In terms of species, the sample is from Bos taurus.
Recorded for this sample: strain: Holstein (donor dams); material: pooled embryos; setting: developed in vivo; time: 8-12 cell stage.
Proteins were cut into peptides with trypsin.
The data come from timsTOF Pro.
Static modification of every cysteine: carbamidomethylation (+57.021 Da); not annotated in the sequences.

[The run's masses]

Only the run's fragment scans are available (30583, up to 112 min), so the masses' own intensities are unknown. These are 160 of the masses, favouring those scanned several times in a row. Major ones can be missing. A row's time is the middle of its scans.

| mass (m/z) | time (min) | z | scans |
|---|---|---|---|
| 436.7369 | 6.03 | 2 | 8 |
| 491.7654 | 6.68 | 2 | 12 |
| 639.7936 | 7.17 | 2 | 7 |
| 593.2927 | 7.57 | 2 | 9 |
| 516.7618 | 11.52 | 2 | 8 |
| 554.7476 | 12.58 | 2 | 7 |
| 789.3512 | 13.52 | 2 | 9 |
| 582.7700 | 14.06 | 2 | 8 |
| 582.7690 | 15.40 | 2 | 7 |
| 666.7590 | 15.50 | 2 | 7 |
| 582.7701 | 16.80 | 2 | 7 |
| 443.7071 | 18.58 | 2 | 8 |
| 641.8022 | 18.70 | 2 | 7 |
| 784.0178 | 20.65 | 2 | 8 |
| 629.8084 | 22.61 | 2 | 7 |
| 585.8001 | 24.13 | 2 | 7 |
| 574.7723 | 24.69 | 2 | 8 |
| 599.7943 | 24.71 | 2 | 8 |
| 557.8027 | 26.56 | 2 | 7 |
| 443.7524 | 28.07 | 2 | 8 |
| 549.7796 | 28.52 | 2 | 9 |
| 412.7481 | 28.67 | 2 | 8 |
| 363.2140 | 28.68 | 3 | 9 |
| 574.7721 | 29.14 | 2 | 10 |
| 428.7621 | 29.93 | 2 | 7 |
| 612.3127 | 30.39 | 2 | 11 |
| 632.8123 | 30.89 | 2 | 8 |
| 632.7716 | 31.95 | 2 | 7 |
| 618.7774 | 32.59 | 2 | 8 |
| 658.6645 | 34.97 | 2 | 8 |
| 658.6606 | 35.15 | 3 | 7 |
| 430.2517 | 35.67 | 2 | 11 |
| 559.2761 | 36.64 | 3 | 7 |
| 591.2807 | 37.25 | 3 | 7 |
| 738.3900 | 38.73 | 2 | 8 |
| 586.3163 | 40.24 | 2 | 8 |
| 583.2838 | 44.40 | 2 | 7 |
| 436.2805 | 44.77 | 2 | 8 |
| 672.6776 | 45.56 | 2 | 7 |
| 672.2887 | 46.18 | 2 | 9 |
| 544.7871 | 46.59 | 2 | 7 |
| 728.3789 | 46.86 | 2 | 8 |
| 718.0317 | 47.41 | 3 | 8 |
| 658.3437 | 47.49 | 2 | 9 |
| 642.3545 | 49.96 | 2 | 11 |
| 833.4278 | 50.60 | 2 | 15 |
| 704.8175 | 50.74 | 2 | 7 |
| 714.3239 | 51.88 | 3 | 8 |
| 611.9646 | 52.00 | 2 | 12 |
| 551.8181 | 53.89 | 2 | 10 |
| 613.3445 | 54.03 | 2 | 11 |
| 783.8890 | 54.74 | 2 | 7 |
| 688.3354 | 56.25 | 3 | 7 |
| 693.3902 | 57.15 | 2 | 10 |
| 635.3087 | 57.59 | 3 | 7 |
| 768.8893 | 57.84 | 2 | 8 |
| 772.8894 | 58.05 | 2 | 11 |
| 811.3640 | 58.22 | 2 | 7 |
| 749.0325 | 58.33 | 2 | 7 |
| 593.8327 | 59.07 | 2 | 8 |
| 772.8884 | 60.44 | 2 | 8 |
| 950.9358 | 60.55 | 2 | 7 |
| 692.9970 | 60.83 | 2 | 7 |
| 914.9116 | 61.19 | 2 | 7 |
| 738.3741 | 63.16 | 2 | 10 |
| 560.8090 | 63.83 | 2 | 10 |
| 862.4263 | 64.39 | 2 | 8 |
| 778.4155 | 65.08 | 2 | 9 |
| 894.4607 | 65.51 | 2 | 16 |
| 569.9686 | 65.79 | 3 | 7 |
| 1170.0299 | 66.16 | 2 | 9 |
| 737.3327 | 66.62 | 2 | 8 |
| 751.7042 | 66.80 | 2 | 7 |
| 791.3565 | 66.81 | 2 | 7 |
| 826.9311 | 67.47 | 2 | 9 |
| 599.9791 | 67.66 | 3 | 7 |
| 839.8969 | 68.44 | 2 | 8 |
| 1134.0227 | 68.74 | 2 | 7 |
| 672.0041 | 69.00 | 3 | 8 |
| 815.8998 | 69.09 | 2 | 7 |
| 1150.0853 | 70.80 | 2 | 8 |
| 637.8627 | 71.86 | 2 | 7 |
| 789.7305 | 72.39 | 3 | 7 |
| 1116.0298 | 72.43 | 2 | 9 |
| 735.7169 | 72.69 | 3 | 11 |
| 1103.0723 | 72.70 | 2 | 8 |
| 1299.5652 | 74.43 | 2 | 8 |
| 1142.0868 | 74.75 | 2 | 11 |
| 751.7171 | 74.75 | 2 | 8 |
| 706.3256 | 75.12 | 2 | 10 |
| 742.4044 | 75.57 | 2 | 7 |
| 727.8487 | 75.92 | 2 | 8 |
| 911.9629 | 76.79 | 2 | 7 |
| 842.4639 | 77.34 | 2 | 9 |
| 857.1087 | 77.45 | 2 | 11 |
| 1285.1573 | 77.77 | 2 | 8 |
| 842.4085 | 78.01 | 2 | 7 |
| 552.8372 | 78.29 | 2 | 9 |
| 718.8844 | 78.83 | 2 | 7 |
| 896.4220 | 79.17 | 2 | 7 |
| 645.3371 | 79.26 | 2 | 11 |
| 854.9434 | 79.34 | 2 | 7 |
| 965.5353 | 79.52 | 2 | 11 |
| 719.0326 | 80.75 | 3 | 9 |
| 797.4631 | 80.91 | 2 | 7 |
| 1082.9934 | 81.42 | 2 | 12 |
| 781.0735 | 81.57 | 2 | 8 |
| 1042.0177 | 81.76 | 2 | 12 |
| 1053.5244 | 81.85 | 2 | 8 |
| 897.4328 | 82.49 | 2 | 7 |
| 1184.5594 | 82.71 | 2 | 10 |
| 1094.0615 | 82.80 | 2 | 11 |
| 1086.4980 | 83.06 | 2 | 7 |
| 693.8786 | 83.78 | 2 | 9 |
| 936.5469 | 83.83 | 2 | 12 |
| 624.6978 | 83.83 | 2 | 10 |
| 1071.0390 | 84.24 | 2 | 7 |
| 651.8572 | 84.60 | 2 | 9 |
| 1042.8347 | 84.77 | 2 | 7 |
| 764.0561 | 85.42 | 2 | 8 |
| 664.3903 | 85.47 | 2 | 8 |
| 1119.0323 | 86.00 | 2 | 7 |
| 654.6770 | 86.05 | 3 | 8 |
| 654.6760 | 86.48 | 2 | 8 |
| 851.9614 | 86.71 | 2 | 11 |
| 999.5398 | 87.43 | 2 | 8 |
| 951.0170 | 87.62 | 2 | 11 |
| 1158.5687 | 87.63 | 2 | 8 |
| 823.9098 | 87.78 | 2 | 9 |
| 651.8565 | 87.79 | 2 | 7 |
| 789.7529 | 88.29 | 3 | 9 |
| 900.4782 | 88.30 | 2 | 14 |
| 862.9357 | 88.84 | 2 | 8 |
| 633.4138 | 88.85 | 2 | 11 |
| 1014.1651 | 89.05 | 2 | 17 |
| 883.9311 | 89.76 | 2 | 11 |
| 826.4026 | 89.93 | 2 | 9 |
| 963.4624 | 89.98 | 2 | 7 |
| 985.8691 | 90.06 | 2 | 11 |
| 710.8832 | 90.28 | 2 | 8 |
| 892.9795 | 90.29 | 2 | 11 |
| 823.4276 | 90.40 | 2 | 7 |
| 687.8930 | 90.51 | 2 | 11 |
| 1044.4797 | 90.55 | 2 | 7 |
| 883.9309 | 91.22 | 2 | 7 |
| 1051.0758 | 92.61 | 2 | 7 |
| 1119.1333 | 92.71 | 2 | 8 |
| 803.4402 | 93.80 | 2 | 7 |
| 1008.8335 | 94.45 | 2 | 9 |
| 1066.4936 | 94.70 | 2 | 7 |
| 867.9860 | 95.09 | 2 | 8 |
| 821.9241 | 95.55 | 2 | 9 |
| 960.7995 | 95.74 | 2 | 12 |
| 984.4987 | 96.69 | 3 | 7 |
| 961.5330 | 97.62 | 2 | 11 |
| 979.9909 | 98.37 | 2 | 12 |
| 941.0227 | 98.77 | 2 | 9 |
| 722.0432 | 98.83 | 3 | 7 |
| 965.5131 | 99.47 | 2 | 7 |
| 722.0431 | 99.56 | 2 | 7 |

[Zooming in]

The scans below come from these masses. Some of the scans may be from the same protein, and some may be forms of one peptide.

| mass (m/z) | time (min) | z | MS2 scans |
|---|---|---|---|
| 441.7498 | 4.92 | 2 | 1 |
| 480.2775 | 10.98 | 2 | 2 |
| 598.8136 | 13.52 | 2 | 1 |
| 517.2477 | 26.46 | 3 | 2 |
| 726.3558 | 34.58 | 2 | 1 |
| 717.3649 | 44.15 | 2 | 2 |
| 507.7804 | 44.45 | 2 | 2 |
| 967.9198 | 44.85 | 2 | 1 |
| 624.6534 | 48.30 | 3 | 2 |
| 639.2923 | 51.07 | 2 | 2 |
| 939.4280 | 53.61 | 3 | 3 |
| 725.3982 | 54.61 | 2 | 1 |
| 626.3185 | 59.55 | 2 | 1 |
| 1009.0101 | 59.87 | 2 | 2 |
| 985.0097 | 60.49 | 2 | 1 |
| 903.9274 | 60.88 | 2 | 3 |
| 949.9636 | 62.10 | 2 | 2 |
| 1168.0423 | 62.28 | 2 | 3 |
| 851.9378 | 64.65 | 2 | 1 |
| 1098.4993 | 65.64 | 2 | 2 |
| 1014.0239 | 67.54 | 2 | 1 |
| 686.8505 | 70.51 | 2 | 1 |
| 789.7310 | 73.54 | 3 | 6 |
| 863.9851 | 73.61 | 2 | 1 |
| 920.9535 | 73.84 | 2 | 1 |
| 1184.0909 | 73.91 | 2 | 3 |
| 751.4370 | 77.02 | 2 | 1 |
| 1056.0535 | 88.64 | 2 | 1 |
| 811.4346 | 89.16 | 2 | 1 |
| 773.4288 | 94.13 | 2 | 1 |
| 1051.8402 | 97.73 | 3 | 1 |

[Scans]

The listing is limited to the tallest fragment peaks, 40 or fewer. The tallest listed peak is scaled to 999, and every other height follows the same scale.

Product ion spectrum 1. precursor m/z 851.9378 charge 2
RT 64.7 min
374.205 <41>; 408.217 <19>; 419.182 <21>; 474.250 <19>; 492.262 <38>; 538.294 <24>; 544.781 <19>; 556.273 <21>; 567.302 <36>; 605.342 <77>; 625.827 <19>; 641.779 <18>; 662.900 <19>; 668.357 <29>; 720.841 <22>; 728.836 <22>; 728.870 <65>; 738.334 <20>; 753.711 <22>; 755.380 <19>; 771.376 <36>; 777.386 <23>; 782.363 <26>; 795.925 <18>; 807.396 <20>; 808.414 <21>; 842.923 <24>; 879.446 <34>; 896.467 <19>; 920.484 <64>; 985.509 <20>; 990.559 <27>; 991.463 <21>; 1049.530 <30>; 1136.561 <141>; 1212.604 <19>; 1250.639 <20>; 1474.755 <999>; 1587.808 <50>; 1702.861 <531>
Putative peptide: DLPGALSELSDLHAHK [90%]
Source protein: Hemoglobin subunit alpha (HBA, P01966) (or a close relative)
Interpreted peaks: 1474.755 -> y14 | 1702.861 -> p | 1136.561 -> y10 | 605.342 -> y5 | 728.870 -> y14-18^2+ | 920.484 -> y8 | 1587.808 -> y15 | 492.262 -> y4 | 567.302 -> b6 | 1049.530 -> y9 | 842.923 -> p-18^2+ | 807.396 -> y7 | 474.250 -> y4-18 | 896.467 -> b9

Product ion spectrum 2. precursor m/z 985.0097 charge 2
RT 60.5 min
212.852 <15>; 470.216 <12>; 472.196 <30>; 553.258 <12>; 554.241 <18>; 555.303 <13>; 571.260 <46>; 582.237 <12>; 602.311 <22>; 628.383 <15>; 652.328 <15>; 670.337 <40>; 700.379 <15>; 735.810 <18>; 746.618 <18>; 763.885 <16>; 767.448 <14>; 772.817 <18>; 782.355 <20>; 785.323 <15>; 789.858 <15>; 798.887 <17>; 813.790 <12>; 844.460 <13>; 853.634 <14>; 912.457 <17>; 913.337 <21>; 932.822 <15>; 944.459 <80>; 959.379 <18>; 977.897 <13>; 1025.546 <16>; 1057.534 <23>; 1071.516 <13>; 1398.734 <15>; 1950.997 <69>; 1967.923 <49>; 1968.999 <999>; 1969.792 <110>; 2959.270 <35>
Putative peptide: EEVNVVEILPSASPDDKK [90%]
Source protein: Nucleoplasmin-2 (NPM2, D2DSG3)
Interpreted peaks: 1968.999 -> p | 944.459 -> y9 | 571.260 -> b5 | 670.337 -> b6 | 472.196 -> b4 | 1057.534 -> y10 | 602.311 -> y5 | 782.355 -> b7-17 | 554.241 -> b5-17 | 912.457 -> b8 | 1025.546 -> b9 | 652.328 -> b6-18 | 1398.734 -> y13 | 553.258 -> b5-18

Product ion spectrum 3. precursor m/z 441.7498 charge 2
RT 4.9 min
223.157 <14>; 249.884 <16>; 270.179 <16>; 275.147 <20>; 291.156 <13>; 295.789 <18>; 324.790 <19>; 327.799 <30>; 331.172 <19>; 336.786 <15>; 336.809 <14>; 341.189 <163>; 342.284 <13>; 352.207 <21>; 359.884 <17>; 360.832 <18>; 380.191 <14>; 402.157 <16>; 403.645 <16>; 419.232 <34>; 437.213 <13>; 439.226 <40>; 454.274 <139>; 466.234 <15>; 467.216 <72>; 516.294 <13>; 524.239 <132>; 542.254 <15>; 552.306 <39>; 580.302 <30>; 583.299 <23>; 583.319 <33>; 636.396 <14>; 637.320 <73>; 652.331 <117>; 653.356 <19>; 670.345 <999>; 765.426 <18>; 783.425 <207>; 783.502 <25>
Putative peptide: VISELHGK [99%]
Source protein: Large ribosomal subunit protein P2 (RPLP2, P42899)
Interpreted peaks: 670.345 -> y6 | 783.425 -> y7 | 341.189 -> y3 | 454.274 -> y4 | 652.331 -> y6-18 | 583.319 -> y5 | 765.426 -> y7-18 | 380.191 -> internal ELH | 437.213 -> internal ELHG

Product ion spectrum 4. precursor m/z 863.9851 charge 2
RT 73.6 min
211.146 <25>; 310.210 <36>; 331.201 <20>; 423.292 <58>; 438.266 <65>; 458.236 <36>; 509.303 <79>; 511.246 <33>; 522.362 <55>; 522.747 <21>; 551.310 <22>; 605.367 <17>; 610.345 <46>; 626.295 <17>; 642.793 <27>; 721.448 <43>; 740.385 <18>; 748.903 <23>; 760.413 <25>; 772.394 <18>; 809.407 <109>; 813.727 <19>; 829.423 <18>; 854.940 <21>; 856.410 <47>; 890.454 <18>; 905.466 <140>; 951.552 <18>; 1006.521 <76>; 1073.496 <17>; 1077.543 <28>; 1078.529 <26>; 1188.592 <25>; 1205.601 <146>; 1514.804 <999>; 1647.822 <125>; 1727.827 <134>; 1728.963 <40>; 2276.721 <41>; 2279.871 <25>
Putative peptide: LVPLVQATFPENAVTK [90%]
Source protein: Ankyrin-1 (ANK1, A0AAA9SPF9)
Interpreted peaks: 1514.804 -> y14 | 1205.601 -> y11 | 905.466 -> y8 | 509.303 -> internal PLVQA | 1006.521 -> y9 | 438.266 -> internal PLVQ | 423.292 -> b4 | 522.362 -> b5 | 610.345 -> internal PLVQAT | 721.448 -> b7 | 310.210 -> b3 | 511.246 -> internal PENAV | 1077.543 -> y10 | 1188.592 -> y11-17 | 748.903 -> y14-18^2+ | 740.385 -> y7-18 | 951.552 -> b9-18

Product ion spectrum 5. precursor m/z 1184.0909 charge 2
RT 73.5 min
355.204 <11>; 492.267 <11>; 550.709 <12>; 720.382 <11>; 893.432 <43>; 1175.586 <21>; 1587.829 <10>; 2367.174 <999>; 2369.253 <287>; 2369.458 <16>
Putative peptide: AVEHLDDLPGALSELSDLHAHK [60%]; alternatively anything else [40%]
Source protein: Hemoglobin subunit alpha (HBA, P01966) (or a close relative), if the peptide is right
Interpreted peaks: 2367.174 -> p | 893.432 -> b8 | 1175.586 -> p-17^2+ | 355.204 -> y3 | 492.267 -> y4 | 720.382 -> y6 | 1587.829 -> y15

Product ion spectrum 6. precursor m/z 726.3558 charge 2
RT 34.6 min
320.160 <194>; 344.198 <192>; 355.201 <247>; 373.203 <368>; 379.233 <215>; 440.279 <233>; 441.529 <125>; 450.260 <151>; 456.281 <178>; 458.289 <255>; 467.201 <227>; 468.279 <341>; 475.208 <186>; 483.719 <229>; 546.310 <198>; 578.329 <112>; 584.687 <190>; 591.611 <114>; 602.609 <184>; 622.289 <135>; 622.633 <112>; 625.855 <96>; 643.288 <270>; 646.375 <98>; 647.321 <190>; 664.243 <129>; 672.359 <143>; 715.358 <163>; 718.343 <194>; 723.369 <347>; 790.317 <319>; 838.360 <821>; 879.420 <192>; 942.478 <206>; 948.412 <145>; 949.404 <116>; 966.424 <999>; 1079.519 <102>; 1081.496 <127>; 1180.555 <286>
Putative peptide: GTITIQDTGVGM[Oxidation]SR [90%]
Source protein: Heat shock protein 75 kDa, mitochondrial (TRAP1, Q2TBI4)
Interpreted peaks: 966.424 -> y9 | 838.360 -> y8 | 373.203 -> b4 | 468.279 -> b5-18 | 1180.555 -> y11 | 355.201 -> b4-18 | 483.719 -> y9^2+ | 647.321 -> y12^2+ | 475.208 -> y9-17^2+ | 456.281 -> internal ITIQ | 948.412 -> y9-18 | 622.289 -> y6 | 949.404 -> y9-17 | 1079.519 -> y10

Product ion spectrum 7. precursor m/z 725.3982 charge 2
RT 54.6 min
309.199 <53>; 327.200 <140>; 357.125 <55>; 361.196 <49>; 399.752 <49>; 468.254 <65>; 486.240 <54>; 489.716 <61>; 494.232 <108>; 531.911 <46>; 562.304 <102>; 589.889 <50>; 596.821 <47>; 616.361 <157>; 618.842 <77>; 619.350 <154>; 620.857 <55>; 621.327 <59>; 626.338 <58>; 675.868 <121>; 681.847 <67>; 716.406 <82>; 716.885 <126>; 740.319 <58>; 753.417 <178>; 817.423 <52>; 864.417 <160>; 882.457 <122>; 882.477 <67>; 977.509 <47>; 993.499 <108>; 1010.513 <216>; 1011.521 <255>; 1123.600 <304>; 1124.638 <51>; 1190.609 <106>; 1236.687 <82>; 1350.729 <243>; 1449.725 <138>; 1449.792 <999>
Putative peptide: VNLLQEHLQDLK [99%]
Source protein: Niban apoptosis regulator 1 (NIBAN1, F1N2F1)
Interpreted peaks: 1449.792 -> p | 1123.600 -> y9 | 1011.521 -> y8 iso1 | 1350.729 -> y11 | 1010.513 -> y8 | 753.417 -> y6 | 616.361 -> y5 | 327.200 -> b3 | 716.885 -> p-17^2+ | 882.457 -> y7 | 675.868 -> y11^2+ | 494.232 -> internal HLQD | 993.499 -> y8-17 | 1190.609 -> b10 | 562.304 -> y9^2+ | 1236.687 -> y10 | 618.842 -> y10^2+ | 817.423 -> b7-17

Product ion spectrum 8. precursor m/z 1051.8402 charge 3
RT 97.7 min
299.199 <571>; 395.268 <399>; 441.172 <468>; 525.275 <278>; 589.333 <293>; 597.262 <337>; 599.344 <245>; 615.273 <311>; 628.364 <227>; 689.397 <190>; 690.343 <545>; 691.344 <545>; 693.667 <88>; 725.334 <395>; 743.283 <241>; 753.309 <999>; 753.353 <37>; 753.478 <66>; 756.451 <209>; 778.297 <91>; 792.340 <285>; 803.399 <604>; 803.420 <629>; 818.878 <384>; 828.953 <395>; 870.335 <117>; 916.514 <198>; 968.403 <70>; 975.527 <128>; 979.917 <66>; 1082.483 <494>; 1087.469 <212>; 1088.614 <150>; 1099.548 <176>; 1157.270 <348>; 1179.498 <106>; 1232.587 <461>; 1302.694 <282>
Putative peptide: VFEM[Oxidation]TESQDPTMIGVAVDTIGILGSNVEGK [55%]; alternatively anything else [45%]
Source protein: 26S proteasome non-ATPase regulatory subunit 5 (PSMD5, Q0P5A6), if the peptide is right
Interpreted peaks: 753.309 -> b6 | 803.420 -> y8 | 690.343 -> y7 | 1302.694 -> y13 | 916.514 -> y9 | 968.403 -> b8

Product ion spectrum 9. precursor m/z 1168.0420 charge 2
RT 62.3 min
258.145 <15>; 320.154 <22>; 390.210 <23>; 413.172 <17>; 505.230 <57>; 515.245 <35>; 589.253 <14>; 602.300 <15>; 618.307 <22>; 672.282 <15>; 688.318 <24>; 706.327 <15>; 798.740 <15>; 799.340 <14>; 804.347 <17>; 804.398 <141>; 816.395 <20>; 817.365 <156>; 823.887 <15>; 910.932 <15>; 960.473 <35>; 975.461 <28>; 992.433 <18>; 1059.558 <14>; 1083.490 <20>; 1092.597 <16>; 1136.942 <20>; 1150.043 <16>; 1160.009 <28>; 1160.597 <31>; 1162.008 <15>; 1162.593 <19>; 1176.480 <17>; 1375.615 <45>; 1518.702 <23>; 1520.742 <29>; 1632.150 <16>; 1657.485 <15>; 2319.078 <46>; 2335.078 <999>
Putative peptide: VASEQSSQPTCTVGVWIDAGSR [90%]
Source protein: Cytochrome b-c1 complex subunit 1, mitochondrial (UQCRC1, P31800)
Interpreted peaks: 2335.078 -> p | 817.365 -> b8 | 804.398 -> y7 | 505.230 -> y5 | 1375.615 -> b13 | 515.245 -> b5 | 960.473 -> y9 | 1160.597 -> y11 | 390.210 -> y4 | 672.282 -> b7-17 | 823.887 -> y15^2+ | 258.145 -> b3 | 910.932 -> y17^2+ | 1059.558 -> y10

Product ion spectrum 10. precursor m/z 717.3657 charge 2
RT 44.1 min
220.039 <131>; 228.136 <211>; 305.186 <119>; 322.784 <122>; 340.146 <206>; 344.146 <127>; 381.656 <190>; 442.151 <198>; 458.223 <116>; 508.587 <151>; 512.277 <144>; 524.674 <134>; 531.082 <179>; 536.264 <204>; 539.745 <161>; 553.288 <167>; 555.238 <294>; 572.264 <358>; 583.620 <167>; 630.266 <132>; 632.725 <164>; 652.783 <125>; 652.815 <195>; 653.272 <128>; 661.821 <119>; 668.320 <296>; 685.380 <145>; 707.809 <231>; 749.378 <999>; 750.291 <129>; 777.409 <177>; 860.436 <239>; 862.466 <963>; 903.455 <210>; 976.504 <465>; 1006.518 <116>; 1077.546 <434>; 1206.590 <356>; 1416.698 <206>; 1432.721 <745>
Putative peptide: LNETNLNVELM[Oxidation]K [99%]
Source protein: N-terminal kinase-like protein (SCYL1, A6QLH6)
Interpreted peaks: 749.378 -> y6 | 862.466 -> y7 | 976.504 -> y8 | 1077.546 -> y9 | 572.264 -> b5 | 1206.590 -> y10 | 668.320 -> b6-17 | 555.238 -> b5-17 | 228.136 -> b2 | 340.146 -> b3-17 | 536.264 -> y4 | 685.380 -> y6-64 | 458.223 -> b4

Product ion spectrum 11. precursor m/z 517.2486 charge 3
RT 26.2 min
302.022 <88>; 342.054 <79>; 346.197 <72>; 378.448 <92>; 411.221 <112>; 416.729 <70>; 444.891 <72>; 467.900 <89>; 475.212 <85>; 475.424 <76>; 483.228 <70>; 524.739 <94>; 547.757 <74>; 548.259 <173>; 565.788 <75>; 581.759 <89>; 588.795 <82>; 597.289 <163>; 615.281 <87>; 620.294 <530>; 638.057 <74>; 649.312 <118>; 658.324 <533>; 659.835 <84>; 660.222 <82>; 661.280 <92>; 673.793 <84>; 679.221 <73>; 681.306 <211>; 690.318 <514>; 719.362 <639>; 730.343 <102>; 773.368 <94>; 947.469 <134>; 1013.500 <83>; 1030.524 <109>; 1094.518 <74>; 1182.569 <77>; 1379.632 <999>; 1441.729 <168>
Putative peptide: AVDAVM[Oxidation]DLVHHGNR [90%]
Source protein: Cysteine--tRNA ligase, mitochondrial (CARS2, Q2KIF8)
Interpreted peaks: 1379.632 -> y12 | 719.362 -> y6 | 658.324 -> y12-64^2+ | 620.294 -> y5 | 690.318 -> y12^2+ | 597.289 -> y10^2+ | 947.469 -> y8 | 547.757 -> y9^2+ | 416.729 -> y7^2+

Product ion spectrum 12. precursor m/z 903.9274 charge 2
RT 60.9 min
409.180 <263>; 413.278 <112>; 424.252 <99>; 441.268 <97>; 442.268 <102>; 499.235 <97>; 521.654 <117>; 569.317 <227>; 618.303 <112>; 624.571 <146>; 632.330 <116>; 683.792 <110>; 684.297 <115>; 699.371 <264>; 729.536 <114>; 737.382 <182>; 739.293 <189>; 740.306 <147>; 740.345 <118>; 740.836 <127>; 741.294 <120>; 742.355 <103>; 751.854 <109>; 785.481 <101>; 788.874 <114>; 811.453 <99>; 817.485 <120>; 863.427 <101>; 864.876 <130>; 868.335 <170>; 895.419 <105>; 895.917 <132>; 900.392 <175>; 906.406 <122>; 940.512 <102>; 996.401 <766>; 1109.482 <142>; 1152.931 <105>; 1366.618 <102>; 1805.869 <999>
Putative peptide: DVILQELQENDTSM[Oxidation]R [99%]
Source protein: Cytochrome b-c1 complex subunit 1, mitochondrial (UQCRC1, P31800)
Interpreted peaks: 996.401 -> y8 | 409.180 -> y3 | 569.317 -> b5 | 739.293 -> y6 | 868.335 -> y7 | 1109.482 -> y9 | 895.917 -> p-17^2+ iso1 | 740.345 -> y12^2+ | 684.297 -> y11^2+ iso1 | 683.792 -> y11^2+ | 895.419 -> p-17^2+ | 1366.618 -> y11 | 811.453 -> b7 | 441.268 -> b4

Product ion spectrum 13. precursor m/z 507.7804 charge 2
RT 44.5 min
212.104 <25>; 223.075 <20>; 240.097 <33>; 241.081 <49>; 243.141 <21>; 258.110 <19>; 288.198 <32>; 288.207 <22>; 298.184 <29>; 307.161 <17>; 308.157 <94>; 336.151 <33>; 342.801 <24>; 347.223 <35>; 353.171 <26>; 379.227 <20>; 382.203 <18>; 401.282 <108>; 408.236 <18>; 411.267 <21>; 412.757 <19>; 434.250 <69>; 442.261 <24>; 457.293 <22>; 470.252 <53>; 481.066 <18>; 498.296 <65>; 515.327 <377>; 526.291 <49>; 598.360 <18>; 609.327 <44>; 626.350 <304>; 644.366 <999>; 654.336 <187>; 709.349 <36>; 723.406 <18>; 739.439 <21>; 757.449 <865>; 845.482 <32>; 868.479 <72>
Putative peptide: EQIENLLR [99%]
Source protein: PGM2L1 protein (PGM2L1, A5PKH8)
Interpreted peaks: 644.366 -> y5 | 757.449 -> y6 | 515.327 -> y4 | 626.350 -> y5-18 | 401.282 -> y3 | 868.479 -> y7-17 | 434.250 -> y7-18^2+ | 498.296 -> y4-17 | 241.081 -> b2-17 | 709.349 -> b6-18 | 240.097 -> b2-18 | 288.207 -> y2 | 739.439 -> y6-18 | 379.227 -> y6^2+ | 258.110 -> b2

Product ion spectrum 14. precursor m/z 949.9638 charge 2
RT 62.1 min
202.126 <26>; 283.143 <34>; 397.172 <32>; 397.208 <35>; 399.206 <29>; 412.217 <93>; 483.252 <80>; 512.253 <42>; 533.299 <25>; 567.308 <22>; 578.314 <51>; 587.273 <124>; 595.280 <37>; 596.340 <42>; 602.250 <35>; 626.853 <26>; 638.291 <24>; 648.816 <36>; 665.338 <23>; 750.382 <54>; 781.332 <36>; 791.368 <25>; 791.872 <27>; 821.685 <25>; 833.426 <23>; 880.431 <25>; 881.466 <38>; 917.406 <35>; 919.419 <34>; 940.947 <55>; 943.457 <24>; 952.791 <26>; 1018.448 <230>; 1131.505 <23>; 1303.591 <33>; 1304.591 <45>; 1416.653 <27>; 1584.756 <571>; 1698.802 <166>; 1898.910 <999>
Putative peptide: SLNPALDGLTCGLTSHDK [99%]
Source protein: WD repeat domain 47 (WDR47, A0AAA9TQT5)
Interpreted peaks: 1898.910 -> p | 1584.756 -> y15 | 1018.448 -> y9 | 1698.802 -> y16 | 587.273 -> y5 | 412.217 -> b4 | 483.252 -> b5 | 940.947 -> p-18^2+ | 750.382 -> b8-18 | 1304.591 -> y12 iso1 | 596.340 -> b6 | 881.466 -> b9 | 397.208 -> internal PALD | 917.406 -> y8 | 1303.591 -> y12 | 1416.653 -> y13 | 567.308 -> internal PALDGL

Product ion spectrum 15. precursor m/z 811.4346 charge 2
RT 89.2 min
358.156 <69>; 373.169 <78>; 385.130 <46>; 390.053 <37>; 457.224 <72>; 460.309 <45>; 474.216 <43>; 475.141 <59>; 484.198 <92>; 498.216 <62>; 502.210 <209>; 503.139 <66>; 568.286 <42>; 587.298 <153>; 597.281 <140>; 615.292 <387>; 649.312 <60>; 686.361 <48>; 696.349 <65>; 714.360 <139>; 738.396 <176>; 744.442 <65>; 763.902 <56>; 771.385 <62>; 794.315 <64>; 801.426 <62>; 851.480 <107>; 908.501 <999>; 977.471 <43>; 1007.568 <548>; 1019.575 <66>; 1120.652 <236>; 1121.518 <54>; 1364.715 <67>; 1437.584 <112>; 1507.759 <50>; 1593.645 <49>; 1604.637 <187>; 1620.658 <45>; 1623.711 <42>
Putative peptide: SAVDELVGIDYSLLK [99%]
Source protein: Phospholipid transfer protein (PLTP, Q58DL9)
Interpreted peaks: 908.501 -> y8 | 1007.568 -> y9 | 615.292 -> b6 | 1120.652 -> y10 | 502.210 -> b5 | 738.396 -> y6 | 587.298 -> a6 | 597.281 -> b6-18 | 714.360 -> b7 | 851.480 -> y7 | 484.198 -> b5-18 | 373.169 -> b4 | 457.224 -> internal VDEL | 358.156 -> internal DEL | 1364.715 -> y12 | 696.349 -> b7-18 | 771.385 -> b8 | 686.361 -> a7 | 460.309 -> y4 | 474.216 -> a5

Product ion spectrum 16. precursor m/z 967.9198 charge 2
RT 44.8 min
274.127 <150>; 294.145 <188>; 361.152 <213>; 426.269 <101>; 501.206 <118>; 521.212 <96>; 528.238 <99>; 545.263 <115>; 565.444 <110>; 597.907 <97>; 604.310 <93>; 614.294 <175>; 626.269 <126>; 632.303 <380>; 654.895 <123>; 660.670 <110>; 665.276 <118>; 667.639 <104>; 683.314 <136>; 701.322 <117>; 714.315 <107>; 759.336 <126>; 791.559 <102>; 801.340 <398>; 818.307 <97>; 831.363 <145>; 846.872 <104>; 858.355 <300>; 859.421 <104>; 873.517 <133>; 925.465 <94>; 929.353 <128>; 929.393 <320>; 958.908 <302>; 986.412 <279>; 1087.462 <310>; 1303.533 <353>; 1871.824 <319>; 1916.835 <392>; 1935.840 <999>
Putative peptide: ASSICISETGAGSDSFAM[Oxidation]K [90%]
Source protein: Short/branched chain specific acyl-CoA dehydrogenase, mitochondrial (ACADSB, Q5EAD4)
Interpreted peaks: 801.340 -> y7 | 632.303 -> b6 | 1303.533 -> y13 | 929.393 -> y9 | 1087.462 -> y11 | 958.908 -> p-18^2+ | 858.355 -> y8 | 986.412 -> y10 | 361.152 -> internal SIC | 294.145 -> y2 | 614.294 -> b6-18 | 501.206 -> b5-18 | 701.322 -> b7-18 | 714.315 -> y6 | 604.310 -> a6

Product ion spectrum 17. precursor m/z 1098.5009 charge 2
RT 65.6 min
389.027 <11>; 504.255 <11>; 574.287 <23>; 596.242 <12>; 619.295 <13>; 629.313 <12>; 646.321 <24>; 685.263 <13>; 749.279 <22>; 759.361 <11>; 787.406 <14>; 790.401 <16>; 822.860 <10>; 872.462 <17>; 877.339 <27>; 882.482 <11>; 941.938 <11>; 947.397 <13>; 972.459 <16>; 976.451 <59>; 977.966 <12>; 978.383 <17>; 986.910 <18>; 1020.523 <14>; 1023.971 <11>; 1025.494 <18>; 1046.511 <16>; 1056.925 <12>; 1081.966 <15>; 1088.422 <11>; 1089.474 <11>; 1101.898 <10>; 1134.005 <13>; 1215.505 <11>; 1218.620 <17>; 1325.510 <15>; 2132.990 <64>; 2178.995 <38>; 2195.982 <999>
Putative peptide: M[Oxidation]PPYDEQTQAFINAAQEAR [90%]
Source protein: Glucosidase 2 subunit beta (PRKCSH, Q28034)
Interpreted peaks: 2195.982 -> p | 976.451 -> y17^2+ | 877.339 -> b7 | 574.287 -> y5 | 749.279 -> b6 | 872.462 -> y8 | 978.383 -> b8 | 1218.620 -> y11 | 759.361 -> y7 | 1088.422 -> b9-18

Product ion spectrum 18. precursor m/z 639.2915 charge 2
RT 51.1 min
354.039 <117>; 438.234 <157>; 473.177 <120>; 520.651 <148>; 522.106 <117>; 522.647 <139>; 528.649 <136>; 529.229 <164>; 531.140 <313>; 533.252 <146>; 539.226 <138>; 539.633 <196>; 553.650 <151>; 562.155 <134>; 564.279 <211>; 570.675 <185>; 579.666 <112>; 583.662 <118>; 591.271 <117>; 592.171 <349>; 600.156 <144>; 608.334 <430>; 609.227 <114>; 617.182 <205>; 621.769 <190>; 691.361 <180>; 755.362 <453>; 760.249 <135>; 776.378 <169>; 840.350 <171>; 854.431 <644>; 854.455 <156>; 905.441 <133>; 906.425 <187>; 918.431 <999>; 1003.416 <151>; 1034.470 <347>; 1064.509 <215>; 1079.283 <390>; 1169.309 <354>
Putative peptide: DPFYM[Oxidation]GLYQK [99%]
Source protein: Malic enzyme (ME2, A0A3Q1MWG7)
Interpreted peaks: 918.431 -> y7 | 854.431 -> y7-64 | 755.362 -> y6 | 608.334 -> y5 | 840.350 -> b7 | 438.234 -> y3 | 1003.416 -> b8 | 533.252 -> y8^2+

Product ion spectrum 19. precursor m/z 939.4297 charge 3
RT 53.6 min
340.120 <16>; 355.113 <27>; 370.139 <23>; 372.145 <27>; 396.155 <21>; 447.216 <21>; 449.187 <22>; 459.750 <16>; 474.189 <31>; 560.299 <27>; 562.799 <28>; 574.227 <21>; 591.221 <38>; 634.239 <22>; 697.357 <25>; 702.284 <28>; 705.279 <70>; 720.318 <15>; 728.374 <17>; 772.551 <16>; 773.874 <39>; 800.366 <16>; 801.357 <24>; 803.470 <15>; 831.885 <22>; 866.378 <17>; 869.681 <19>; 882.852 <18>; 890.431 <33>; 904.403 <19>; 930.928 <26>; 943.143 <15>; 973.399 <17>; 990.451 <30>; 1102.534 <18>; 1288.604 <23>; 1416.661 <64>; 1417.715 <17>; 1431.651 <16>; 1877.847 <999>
Putative peptide: unknown

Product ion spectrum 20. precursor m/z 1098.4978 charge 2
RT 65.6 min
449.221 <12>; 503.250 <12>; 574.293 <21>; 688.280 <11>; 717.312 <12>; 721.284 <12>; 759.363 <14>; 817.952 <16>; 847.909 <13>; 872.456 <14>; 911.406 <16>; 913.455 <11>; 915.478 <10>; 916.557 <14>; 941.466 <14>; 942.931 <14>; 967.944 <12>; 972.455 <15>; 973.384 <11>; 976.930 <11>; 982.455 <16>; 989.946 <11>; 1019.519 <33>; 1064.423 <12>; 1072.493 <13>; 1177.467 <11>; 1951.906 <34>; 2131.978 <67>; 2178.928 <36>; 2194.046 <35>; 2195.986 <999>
The same precursor as scan 17 and at about the same time. The peaks in common include scan 17's y5, y7 and y8.
Putative peptide: M[Oxidation]PPYDEQTQAFINAAQEAR [90%]
Source protein: Glucosidase 2 subunit beta (PRKCSH, Q28034)
Interpreted peaks: 2195.986 -> p | 1951.906 -> y17 | 1019.519 -> y9 | 574.293 -> y5 | 872.456 -> y8 | 759.363 -> y7 | 503.250 -> y4 | 967.944 -> y17-17^2+ | 1177.467 -> b10

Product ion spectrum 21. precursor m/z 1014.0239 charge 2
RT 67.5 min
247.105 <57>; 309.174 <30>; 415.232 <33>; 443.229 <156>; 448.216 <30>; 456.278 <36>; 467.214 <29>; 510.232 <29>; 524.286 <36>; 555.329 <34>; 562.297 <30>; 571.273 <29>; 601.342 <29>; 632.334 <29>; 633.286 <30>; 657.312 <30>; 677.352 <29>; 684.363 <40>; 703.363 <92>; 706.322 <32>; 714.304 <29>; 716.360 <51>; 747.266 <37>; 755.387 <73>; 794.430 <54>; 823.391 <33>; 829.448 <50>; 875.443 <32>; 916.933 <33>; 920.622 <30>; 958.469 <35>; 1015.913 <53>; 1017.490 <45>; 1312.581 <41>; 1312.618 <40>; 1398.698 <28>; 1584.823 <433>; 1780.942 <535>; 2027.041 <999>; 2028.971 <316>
Putative peptide: M[Oxidation]VPVPQTTAGTVLDGVNVGR [90%]
Source protein: Supervillin (SVIL, O46385)
Interpreted peaks: 2027.041 -> p | 1780.942 -> y18 | 1584.823 -> y16 | 443.229 -> b4 | 716.360 -> y7 | 829.448 -> y8 | 415.232 -> a4 | 601.342 -> y6

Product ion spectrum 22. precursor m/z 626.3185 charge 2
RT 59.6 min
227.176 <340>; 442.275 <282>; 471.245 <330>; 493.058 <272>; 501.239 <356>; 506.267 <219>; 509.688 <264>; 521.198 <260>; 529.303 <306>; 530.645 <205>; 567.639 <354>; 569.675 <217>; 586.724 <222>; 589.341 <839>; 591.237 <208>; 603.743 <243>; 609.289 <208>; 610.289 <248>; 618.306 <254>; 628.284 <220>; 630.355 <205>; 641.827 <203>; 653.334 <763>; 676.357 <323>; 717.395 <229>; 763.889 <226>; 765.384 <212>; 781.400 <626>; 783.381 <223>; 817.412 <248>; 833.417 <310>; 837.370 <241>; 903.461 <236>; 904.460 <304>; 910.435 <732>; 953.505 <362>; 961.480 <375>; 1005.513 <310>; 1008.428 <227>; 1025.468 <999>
Putative peptide: LLDEQFAM[Oxidation]LR [99%]
Source protein: Huntingtin-interacting protein 1-related protein (HIP1R, A0AAA9TRR7)
Interpreted peaks: 1025.468 -> y8 | 589.341 -> y5-64 | 653.334 -> y5 | 910.435 -> y7 | 781.400 -> y6 | 227.176 -> b2 | 471.245 -> b4 | 442.275 -> y4-64 | 817.412 -> b7 | 1008.428 -> y8-17 | 506.267 -> y4

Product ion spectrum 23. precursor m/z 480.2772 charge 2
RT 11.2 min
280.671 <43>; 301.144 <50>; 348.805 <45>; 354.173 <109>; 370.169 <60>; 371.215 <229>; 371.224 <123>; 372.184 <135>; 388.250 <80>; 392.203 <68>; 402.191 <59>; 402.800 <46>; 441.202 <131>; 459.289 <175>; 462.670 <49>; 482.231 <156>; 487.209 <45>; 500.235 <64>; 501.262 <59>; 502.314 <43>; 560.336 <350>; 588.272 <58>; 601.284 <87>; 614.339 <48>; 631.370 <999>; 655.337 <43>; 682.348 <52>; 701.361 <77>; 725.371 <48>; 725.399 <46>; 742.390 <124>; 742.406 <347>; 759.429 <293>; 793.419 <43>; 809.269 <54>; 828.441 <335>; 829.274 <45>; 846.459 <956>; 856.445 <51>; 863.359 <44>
Putative peptide: ISQATAQIK [99%]
Source protein: Syntaxin-12 (STX12, A7MAZ2)
Interpreted peaks: 631.370 -> y6 | 846.459 -> y8 | 560.336 -> y5 | 742.406 -> y7-17 | 828.441 -> y8-18 | 759.429 -> y7 | 371.215 -> y7-18^2+ | 459.289 -> y4 | 372.184 -> internal QATA | 371.224 -> y3-17 | 388.250 -> y3 | 501.262 -> b5 | 682.348 -> b7-18 | 614.339 -> y6-17 | 280.671 -> y5^2+

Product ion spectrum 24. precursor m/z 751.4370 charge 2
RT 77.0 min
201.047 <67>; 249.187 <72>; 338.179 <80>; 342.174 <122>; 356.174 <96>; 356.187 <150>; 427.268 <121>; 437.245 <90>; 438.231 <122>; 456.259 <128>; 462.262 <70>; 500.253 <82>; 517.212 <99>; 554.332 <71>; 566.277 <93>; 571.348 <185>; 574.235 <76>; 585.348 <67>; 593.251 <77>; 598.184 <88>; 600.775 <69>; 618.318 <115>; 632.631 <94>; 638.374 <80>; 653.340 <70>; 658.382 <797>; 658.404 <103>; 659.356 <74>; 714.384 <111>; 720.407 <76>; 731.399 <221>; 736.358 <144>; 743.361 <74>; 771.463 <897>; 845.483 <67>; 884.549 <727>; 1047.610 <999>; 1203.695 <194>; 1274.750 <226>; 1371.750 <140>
Putative peptide: INAGVYILSPSVLR [99%]
Source protein: Mannose-1-phosphate guanylyltransferase catalytic subunit beta (GMPPB, Q2YDJ9)
Interpreted peaks: 1047.610 -> y9 | 771.463 -> y7 | 658.382 -> y6 | 884.549 -> y8 | 731.399 -> b7 | 1203.695 -> y11 | 571.348 -> y5 | 356.187 -> b4 | 1371.750 -> y13-17 | 342.174 -> internal NAGV | 438.231 -> b5-17 | 618.318 -> b6 | 714.384 -> b7-17 | 437.245 -> b5-18 | 338.179 -> b4-18

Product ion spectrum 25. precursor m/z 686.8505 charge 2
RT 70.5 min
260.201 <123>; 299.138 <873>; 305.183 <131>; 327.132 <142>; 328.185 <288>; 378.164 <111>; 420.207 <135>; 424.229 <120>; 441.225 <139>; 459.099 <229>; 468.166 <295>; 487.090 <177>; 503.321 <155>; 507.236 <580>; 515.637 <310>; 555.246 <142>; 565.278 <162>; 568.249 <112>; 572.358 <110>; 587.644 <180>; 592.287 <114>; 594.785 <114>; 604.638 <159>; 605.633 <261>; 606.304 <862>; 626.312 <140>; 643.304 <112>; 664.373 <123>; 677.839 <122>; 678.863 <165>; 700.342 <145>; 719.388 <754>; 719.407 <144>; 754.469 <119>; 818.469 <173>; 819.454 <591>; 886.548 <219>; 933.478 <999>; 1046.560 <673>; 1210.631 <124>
Putative peptide: YYLDVLVSDASK [99%]
Source protein: tRNA (guanine(10)-N(2))-methyltransferase TRMT11 (TRMT11, A0AAA9T532)
Interpreted peaks: 933.478 -> y9 | 299.138 -> a2 | 606.304 -> y6 | 719.388 -> y7 | 1046.560 -> y10 | 507.236 -> y5 | 328.185 -> internal LDV | 818.469 -> y8 | 555.246 -> b4 | 327.132 -> b2 | 420.207 -> y4 | 305.183 -> y3 | 677.839 -> p-18^2+

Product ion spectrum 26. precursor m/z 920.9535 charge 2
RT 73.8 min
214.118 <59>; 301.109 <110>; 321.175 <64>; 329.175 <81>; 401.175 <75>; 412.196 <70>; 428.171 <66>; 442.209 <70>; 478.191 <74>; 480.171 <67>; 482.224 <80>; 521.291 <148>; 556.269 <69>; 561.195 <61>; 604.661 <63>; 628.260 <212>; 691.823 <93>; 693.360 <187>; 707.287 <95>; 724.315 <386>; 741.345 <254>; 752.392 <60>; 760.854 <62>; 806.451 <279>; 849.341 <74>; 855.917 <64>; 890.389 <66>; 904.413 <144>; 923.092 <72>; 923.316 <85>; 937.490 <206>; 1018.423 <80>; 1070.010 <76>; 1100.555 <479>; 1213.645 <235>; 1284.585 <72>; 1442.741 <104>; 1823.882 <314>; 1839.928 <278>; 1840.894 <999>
Putative peptide: NADVNNIYMLATTVSSK [90%]
Source protein: PGM2L1 protein (PGM2L1, A5PKH8)
Interpreted peaks: 1840.894 -> p | 1100.555 -> y10 | 724.315 -> b7-17 | 806.451 -> y8 | 741.345 -> b7 | 1213.645 -> y11 | 628.260 -> b6 | 937.490 -> y9 | 693.360 -> y7 | 521.291 -> y5 | 904.413 -> b8 | 301.109 -> b3 | 1018.423 -> b9-17 | 321.175 -> y3 | 214.118 -> internal VN

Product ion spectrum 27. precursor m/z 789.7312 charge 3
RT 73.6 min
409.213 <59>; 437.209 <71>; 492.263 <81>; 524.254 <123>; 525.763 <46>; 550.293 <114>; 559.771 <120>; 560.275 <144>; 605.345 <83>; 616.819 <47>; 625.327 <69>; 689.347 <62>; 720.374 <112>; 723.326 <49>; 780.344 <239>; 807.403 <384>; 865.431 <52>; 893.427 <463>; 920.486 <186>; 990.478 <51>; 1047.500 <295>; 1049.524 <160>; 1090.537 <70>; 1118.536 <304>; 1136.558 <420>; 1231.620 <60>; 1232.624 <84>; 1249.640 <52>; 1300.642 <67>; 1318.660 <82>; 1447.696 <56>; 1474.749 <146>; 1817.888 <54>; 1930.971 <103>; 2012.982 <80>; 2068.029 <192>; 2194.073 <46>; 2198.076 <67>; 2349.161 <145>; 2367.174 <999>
Compared with scan 1, the neutral mass is about 664.31 Da heavier. Shared peaks include scan 1's y4, y5, y7, y8, y9, y10 and y14. Shifted by that mass: scan 1's b6 to 1231.620 (b12 here).
Putative peptide: AVEHLDDLPGALSELSDLHAHK [99%]
Source protein: Hemoglobin subunit alpha (HBA, P01966) (or a close relative)
Interpreted peaks: 2367.174 -> p | 893.427 -> b8 | 1136.558 -> y10 | 807.403 -> y7 | 1118.536 -> b11 | 1047.500 -> b10 | 780.344 -> b7 | 2068.029 -> y19 | 920.486 -> y8 | 1049.524 -> y9 | 1474.749 -> y14 | 560.275 -> y10-17^2+ | 524.254 -> b10^2+ | 559.771 -> b11^2+ | 550.293 -> b5 | 720.374 -> y6 | 1930.971 -> y18 | 1232.624 -> y11-17 | 605.345 -> y5 | 1318.660 -> b13 | 492.263 -> y4 | 2012.982 -> b19 | 437.209 -> b4 | 1090.537 -> a11 | 625.327 -> y11^2+ | 1300.642 -> b13-18 | 689.347 -> y13^2+ | 1231.620 -> b12 | 409.213 -> a4 | 1447.696 -> b14 | 1817.888 -> y17 | 865.431 -> a8 | 1249.640 -> y11 | 990.478 -> b9

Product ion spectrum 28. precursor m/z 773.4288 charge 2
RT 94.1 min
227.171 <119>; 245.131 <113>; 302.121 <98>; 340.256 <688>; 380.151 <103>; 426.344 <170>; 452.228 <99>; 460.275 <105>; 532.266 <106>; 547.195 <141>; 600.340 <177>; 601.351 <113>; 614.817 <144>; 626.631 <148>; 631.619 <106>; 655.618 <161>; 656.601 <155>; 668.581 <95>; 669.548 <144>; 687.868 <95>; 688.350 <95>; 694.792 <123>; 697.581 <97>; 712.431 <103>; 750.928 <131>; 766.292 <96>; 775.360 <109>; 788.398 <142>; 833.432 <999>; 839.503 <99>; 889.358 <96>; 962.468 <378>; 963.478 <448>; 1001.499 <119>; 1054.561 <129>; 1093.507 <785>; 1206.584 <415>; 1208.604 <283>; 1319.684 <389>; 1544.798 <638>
Putative peptide: LIILMEPFEEALK [99%]
Source protein: Long-chain-fatty-acid--CoA ligase (ACSL6, A0A3Q1NEA4)
Interpreted peaks: 833.432 -> y7 | 1093.507 -> y9 | 340.256 -> b3 | 963.478 -> y8 iso1 | 1206.584 -> y10 | 1319.684 -> y11 | 962.468 -> y8 | 227.171 -> b2 | 245.131 -> internal LM | 460.275 -> y4

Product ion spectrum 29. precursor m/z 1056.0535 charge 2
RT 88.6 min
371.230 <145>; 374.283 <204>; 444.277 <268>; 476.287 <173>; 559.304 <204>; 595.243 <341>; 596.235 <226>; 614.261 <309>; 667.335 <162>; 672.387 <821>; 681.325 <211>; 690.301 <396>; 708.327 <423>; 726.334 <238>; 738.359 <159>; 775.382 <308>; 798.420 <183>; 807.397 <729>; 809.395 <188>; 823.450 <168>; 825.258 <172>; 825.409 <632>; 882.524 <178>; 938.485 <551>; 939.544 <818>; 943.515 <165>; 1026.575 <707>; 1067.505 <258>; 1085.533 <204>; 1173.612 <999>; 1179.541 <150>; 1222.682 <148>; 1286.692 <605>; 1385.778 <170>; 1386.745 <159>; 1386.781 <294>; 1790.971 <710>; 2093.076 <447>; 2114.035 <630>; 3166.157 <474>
Putative peptide: ASYFGSIVLM[Oxidation]SPAVIDSPLK [90%]
Source protein: Phospholipid transfer protein (PLTP, Q58DL9)
Interpreted peaks: 1173.612 -> y11 | 672.387 -> y6 | 939.544 -> y9 | 807.397 -> b8-18 | 1026.575 -> y10 | 825.409 -> b8 | 1286.692 -> y12 | 938.485 -> b9 | 708.327 -> b7-18 | 595.243 -> b6-18 | 444.277 -> y4 | 1067.505 -> b10-18 | 726.334 -> b7 | 559.304 -> y5 | 1085.533 -> b10

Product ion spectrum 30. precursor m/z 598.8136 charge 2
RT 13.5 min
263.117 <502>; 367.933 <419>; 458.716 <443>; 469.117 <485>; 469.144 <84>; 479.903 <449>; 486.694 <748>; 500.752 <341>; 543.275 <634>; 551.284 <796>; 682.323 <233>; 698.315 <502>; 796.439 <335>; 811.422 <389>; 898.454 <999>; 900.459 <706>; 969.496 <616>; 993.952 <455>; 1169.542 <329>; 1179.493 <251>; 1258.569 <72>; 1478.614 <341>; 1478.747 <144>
Putative peptide: LNASLSTHPEK [90%]
Source protein: Kelch domain containing 4 (KLHDC4, A0A3Q1MDQ6)
Interpreted peaks: 898.454 -> y8 | 969.496 -> y9 | 811.422 -> y7

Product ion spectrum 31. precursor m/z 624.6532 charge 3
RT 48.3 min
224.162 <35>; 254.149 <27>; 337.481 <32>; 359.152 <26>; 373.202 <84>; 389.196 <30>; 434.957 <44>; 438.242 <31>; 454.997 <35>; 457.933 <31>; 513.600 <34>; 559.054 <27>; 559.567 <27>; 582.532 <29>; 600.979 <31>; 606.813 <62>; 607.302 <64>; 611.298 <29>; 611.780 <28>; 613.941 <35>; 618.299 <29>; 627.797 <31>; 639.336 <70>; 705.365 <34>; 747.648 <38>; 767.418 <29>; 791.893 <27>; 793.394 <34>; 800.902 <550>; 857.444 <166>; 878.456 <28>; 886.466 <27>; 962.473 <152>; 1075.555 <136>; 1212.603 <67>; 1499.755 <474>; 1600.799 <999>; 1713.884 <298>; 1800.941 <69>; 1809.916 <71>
Putative peptide: ASITSSLHIQETEQSLK [90%]
Source protein: Supervillin (SVIL, O46385)
Interpreted peaks: 1600.799 -> y14 | 800.902 -> y14^2+ | 1499.755 -> y13 | 1713.884 -> y15 | 857.444 -> y15^2+ | 962.473 -> y8 | 1075.555 -> y9 | 373.202 -> b4 | 1800.941 -> y16 | 1212.603 -> y10 | 606.813 -> y10^2+ | 705.365 -> y6 | 600.979 -> y16^3+ | 389.196 -> internal SITS | 254.149 -> b3-18 | 791.893 -> y14-18^2+ | 359.152 -> internal QET

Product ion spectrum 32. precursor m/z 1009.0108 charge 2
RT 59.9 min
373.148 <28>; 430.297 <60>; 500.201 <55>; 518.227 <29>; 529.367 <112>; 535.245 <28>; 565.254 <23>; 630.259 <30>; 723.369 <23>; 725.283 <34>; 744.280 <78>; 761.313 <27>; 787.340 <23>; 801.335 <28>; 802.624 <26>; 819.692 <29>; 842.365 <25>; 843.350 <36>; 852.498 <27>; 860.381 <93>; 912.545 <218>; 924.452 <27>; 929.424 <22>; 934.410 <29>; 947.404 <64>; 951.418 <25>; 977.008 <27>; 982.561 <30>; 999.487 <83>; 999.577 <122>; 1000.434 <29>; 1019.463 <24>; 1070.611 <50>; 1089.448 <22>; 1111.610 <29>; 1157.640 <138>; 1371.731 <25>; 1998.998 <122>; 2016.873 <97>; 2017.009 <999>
Putative peptide: QLM[Oxidation]EQDVSASPSAQVLGLK [99%]
Source protein: Oxysterol-binding protein (OSBPL3, F1MLJ5)
Interpreted peaks: 2017.009 -> p | 912.545 -> y9 | 1157.640 -> y12 | 999.577 -> y10 | 529.367 -> y5 | 860.381 -> b7 | 744.280 -> b6-17 | 947.404 -> b8 | 430.297 -> y4 | 1070.611 -> y11 | 843.350 -> b7-17 | 982.561 -> y10-17 | 1000.434 -> b9-18 | 518.227 -> b4 | 761.313 -> b6 | 977.008 -> p-64^2+ | 842.365 -> b7-18 | 1371.731 -> y14

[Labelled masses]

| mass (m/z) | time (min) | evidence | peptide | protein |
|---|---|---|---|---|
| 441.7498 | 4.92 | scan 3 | VISELHGK | RPLP2 |
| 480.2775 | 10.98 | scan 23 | ISQATAQIK | STX12 |
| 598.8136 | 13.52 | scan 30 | LNASLSTHPEK | KLHDC4 |
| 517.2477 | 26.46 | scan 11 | AVDAVM[Oxidation]DLVHHGNR | CARS2 |
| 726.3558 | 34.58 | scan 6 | GTITIQDTGVGM[Oxidation]SR | TRAP1 |
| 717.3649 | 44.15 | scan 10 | LNETNLNVELM[Oxidation]K | SCYL1 |
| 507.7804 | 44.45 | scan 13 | EQIENLLR | PGM2L1 |
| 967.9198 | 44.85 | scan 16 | ASSICISETGAGSDSFAM[Oxidation]K | ACADSB |
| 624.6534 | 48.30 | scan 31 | ASITSSLHIQETEQSLK | SVIL |
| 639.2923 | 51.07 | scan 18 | DPFYM[Oxidation]GLYQK | ME2 |
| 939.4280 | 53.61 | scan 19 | unlabelled | - |
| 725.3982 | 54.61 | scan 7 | VNLLQEHLQDLK | NIBAN1 |
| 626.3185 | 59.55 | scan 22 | LLDEQFAM[Oxidation]LR | HIP1R |
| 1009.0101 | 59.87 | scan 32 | QLM[Oxidation]EQDVSASPSAQVLGLK | OSBPL3 |
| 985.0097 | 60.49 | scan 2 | EEVNVVEILPSASPDDKK | NPM2 |
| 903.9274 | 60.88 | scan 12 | DVILQELQENDTSM[Oxidation]R | UQCRC1 |
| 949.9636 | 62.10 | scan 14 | SLNPALDGLTCGLTSHDK | WDR47 |
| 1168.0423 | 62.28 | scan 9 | VASEQSSQPTCTVGVWIDAGSR | UQCRC1 |
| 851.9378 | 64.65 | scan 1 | DLPGALSELSDLHAHK | HBA (or a close relative) |
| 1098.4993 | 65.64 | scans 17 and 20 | M[Oxidation]PPYDEQTQAFINAAQEAR | PRKCSH |
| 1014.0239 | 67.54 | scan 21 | M[Oxidation]VPVPQTTAGTVLDGVNVGR | SVIL |
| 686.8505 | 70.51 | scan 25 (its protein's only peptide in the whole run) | YYLDVLVSDASK | TRMT11 (rests on one peptide) |
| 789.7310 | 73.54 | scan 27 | AVEHLDDLPGALSELSDLHAHK | HBA (or a close relative) |
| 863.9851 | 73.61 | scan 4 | LVPLVQATFPENAVTK | ANK1 |
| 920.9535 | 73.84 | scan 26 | NADVNNIYMLATTVSSK | PGM2L1 |
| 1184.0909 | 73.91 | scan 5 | AVEHLDDLPGALSELSDLHAHK (uncertain) | HBA (or a close relative), if the peptide is right |
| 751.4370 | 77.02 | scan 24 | INAGVYILSPSVLR | GMPPB |
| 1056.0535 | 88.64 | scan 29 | ASYFGSIVLM[Oxidation]SPAVIDSPLK | PLTP |
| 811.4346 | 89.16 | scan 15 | SAVDELVGIDYSLLK | PLTP |
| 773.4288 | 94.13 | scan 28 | LIILMEPFEEALK | ACSL6 |
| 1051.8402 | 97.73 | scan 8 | VFEM[Oxidation]TESQDPTMIGVAVDTIGILGSNVEGK (uncertain) | PSMD5, if the peptide is right |

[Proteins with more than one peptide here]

- Scans 1 and 27: 2 peptides of Hemoglobin subunit alpha (HBA, P01966). These scans cover residues 70-91 of its 142 residues. Scan 5 may belong here too.
- Scans 9 and 12: 2 peptides of Cytochrome b-c1 complex subunit 1, mitochondrial (UQCRC1, P31800). These scans cover residues 59-80 and 166-180 of its 480 residues.
- Scans 13 and 26: 2 peptides of PGM2L1 protein (PGM2L1, A5PKH8). These scans cover residues 43-50 and 376-392 of its 622 residues.
- Scans 15 and 29: 2 peptides of Phospholipid transfer protein (PLTP, Q58DL9). These scans cover residues 221-235 and 319-338 of its 510 residues.
- Scans 21 and 31: 2 peptides of Supervillin (SVIL, O46385). These scans cover residues 1134-1150 and 1695-1714 of its 2194 residues.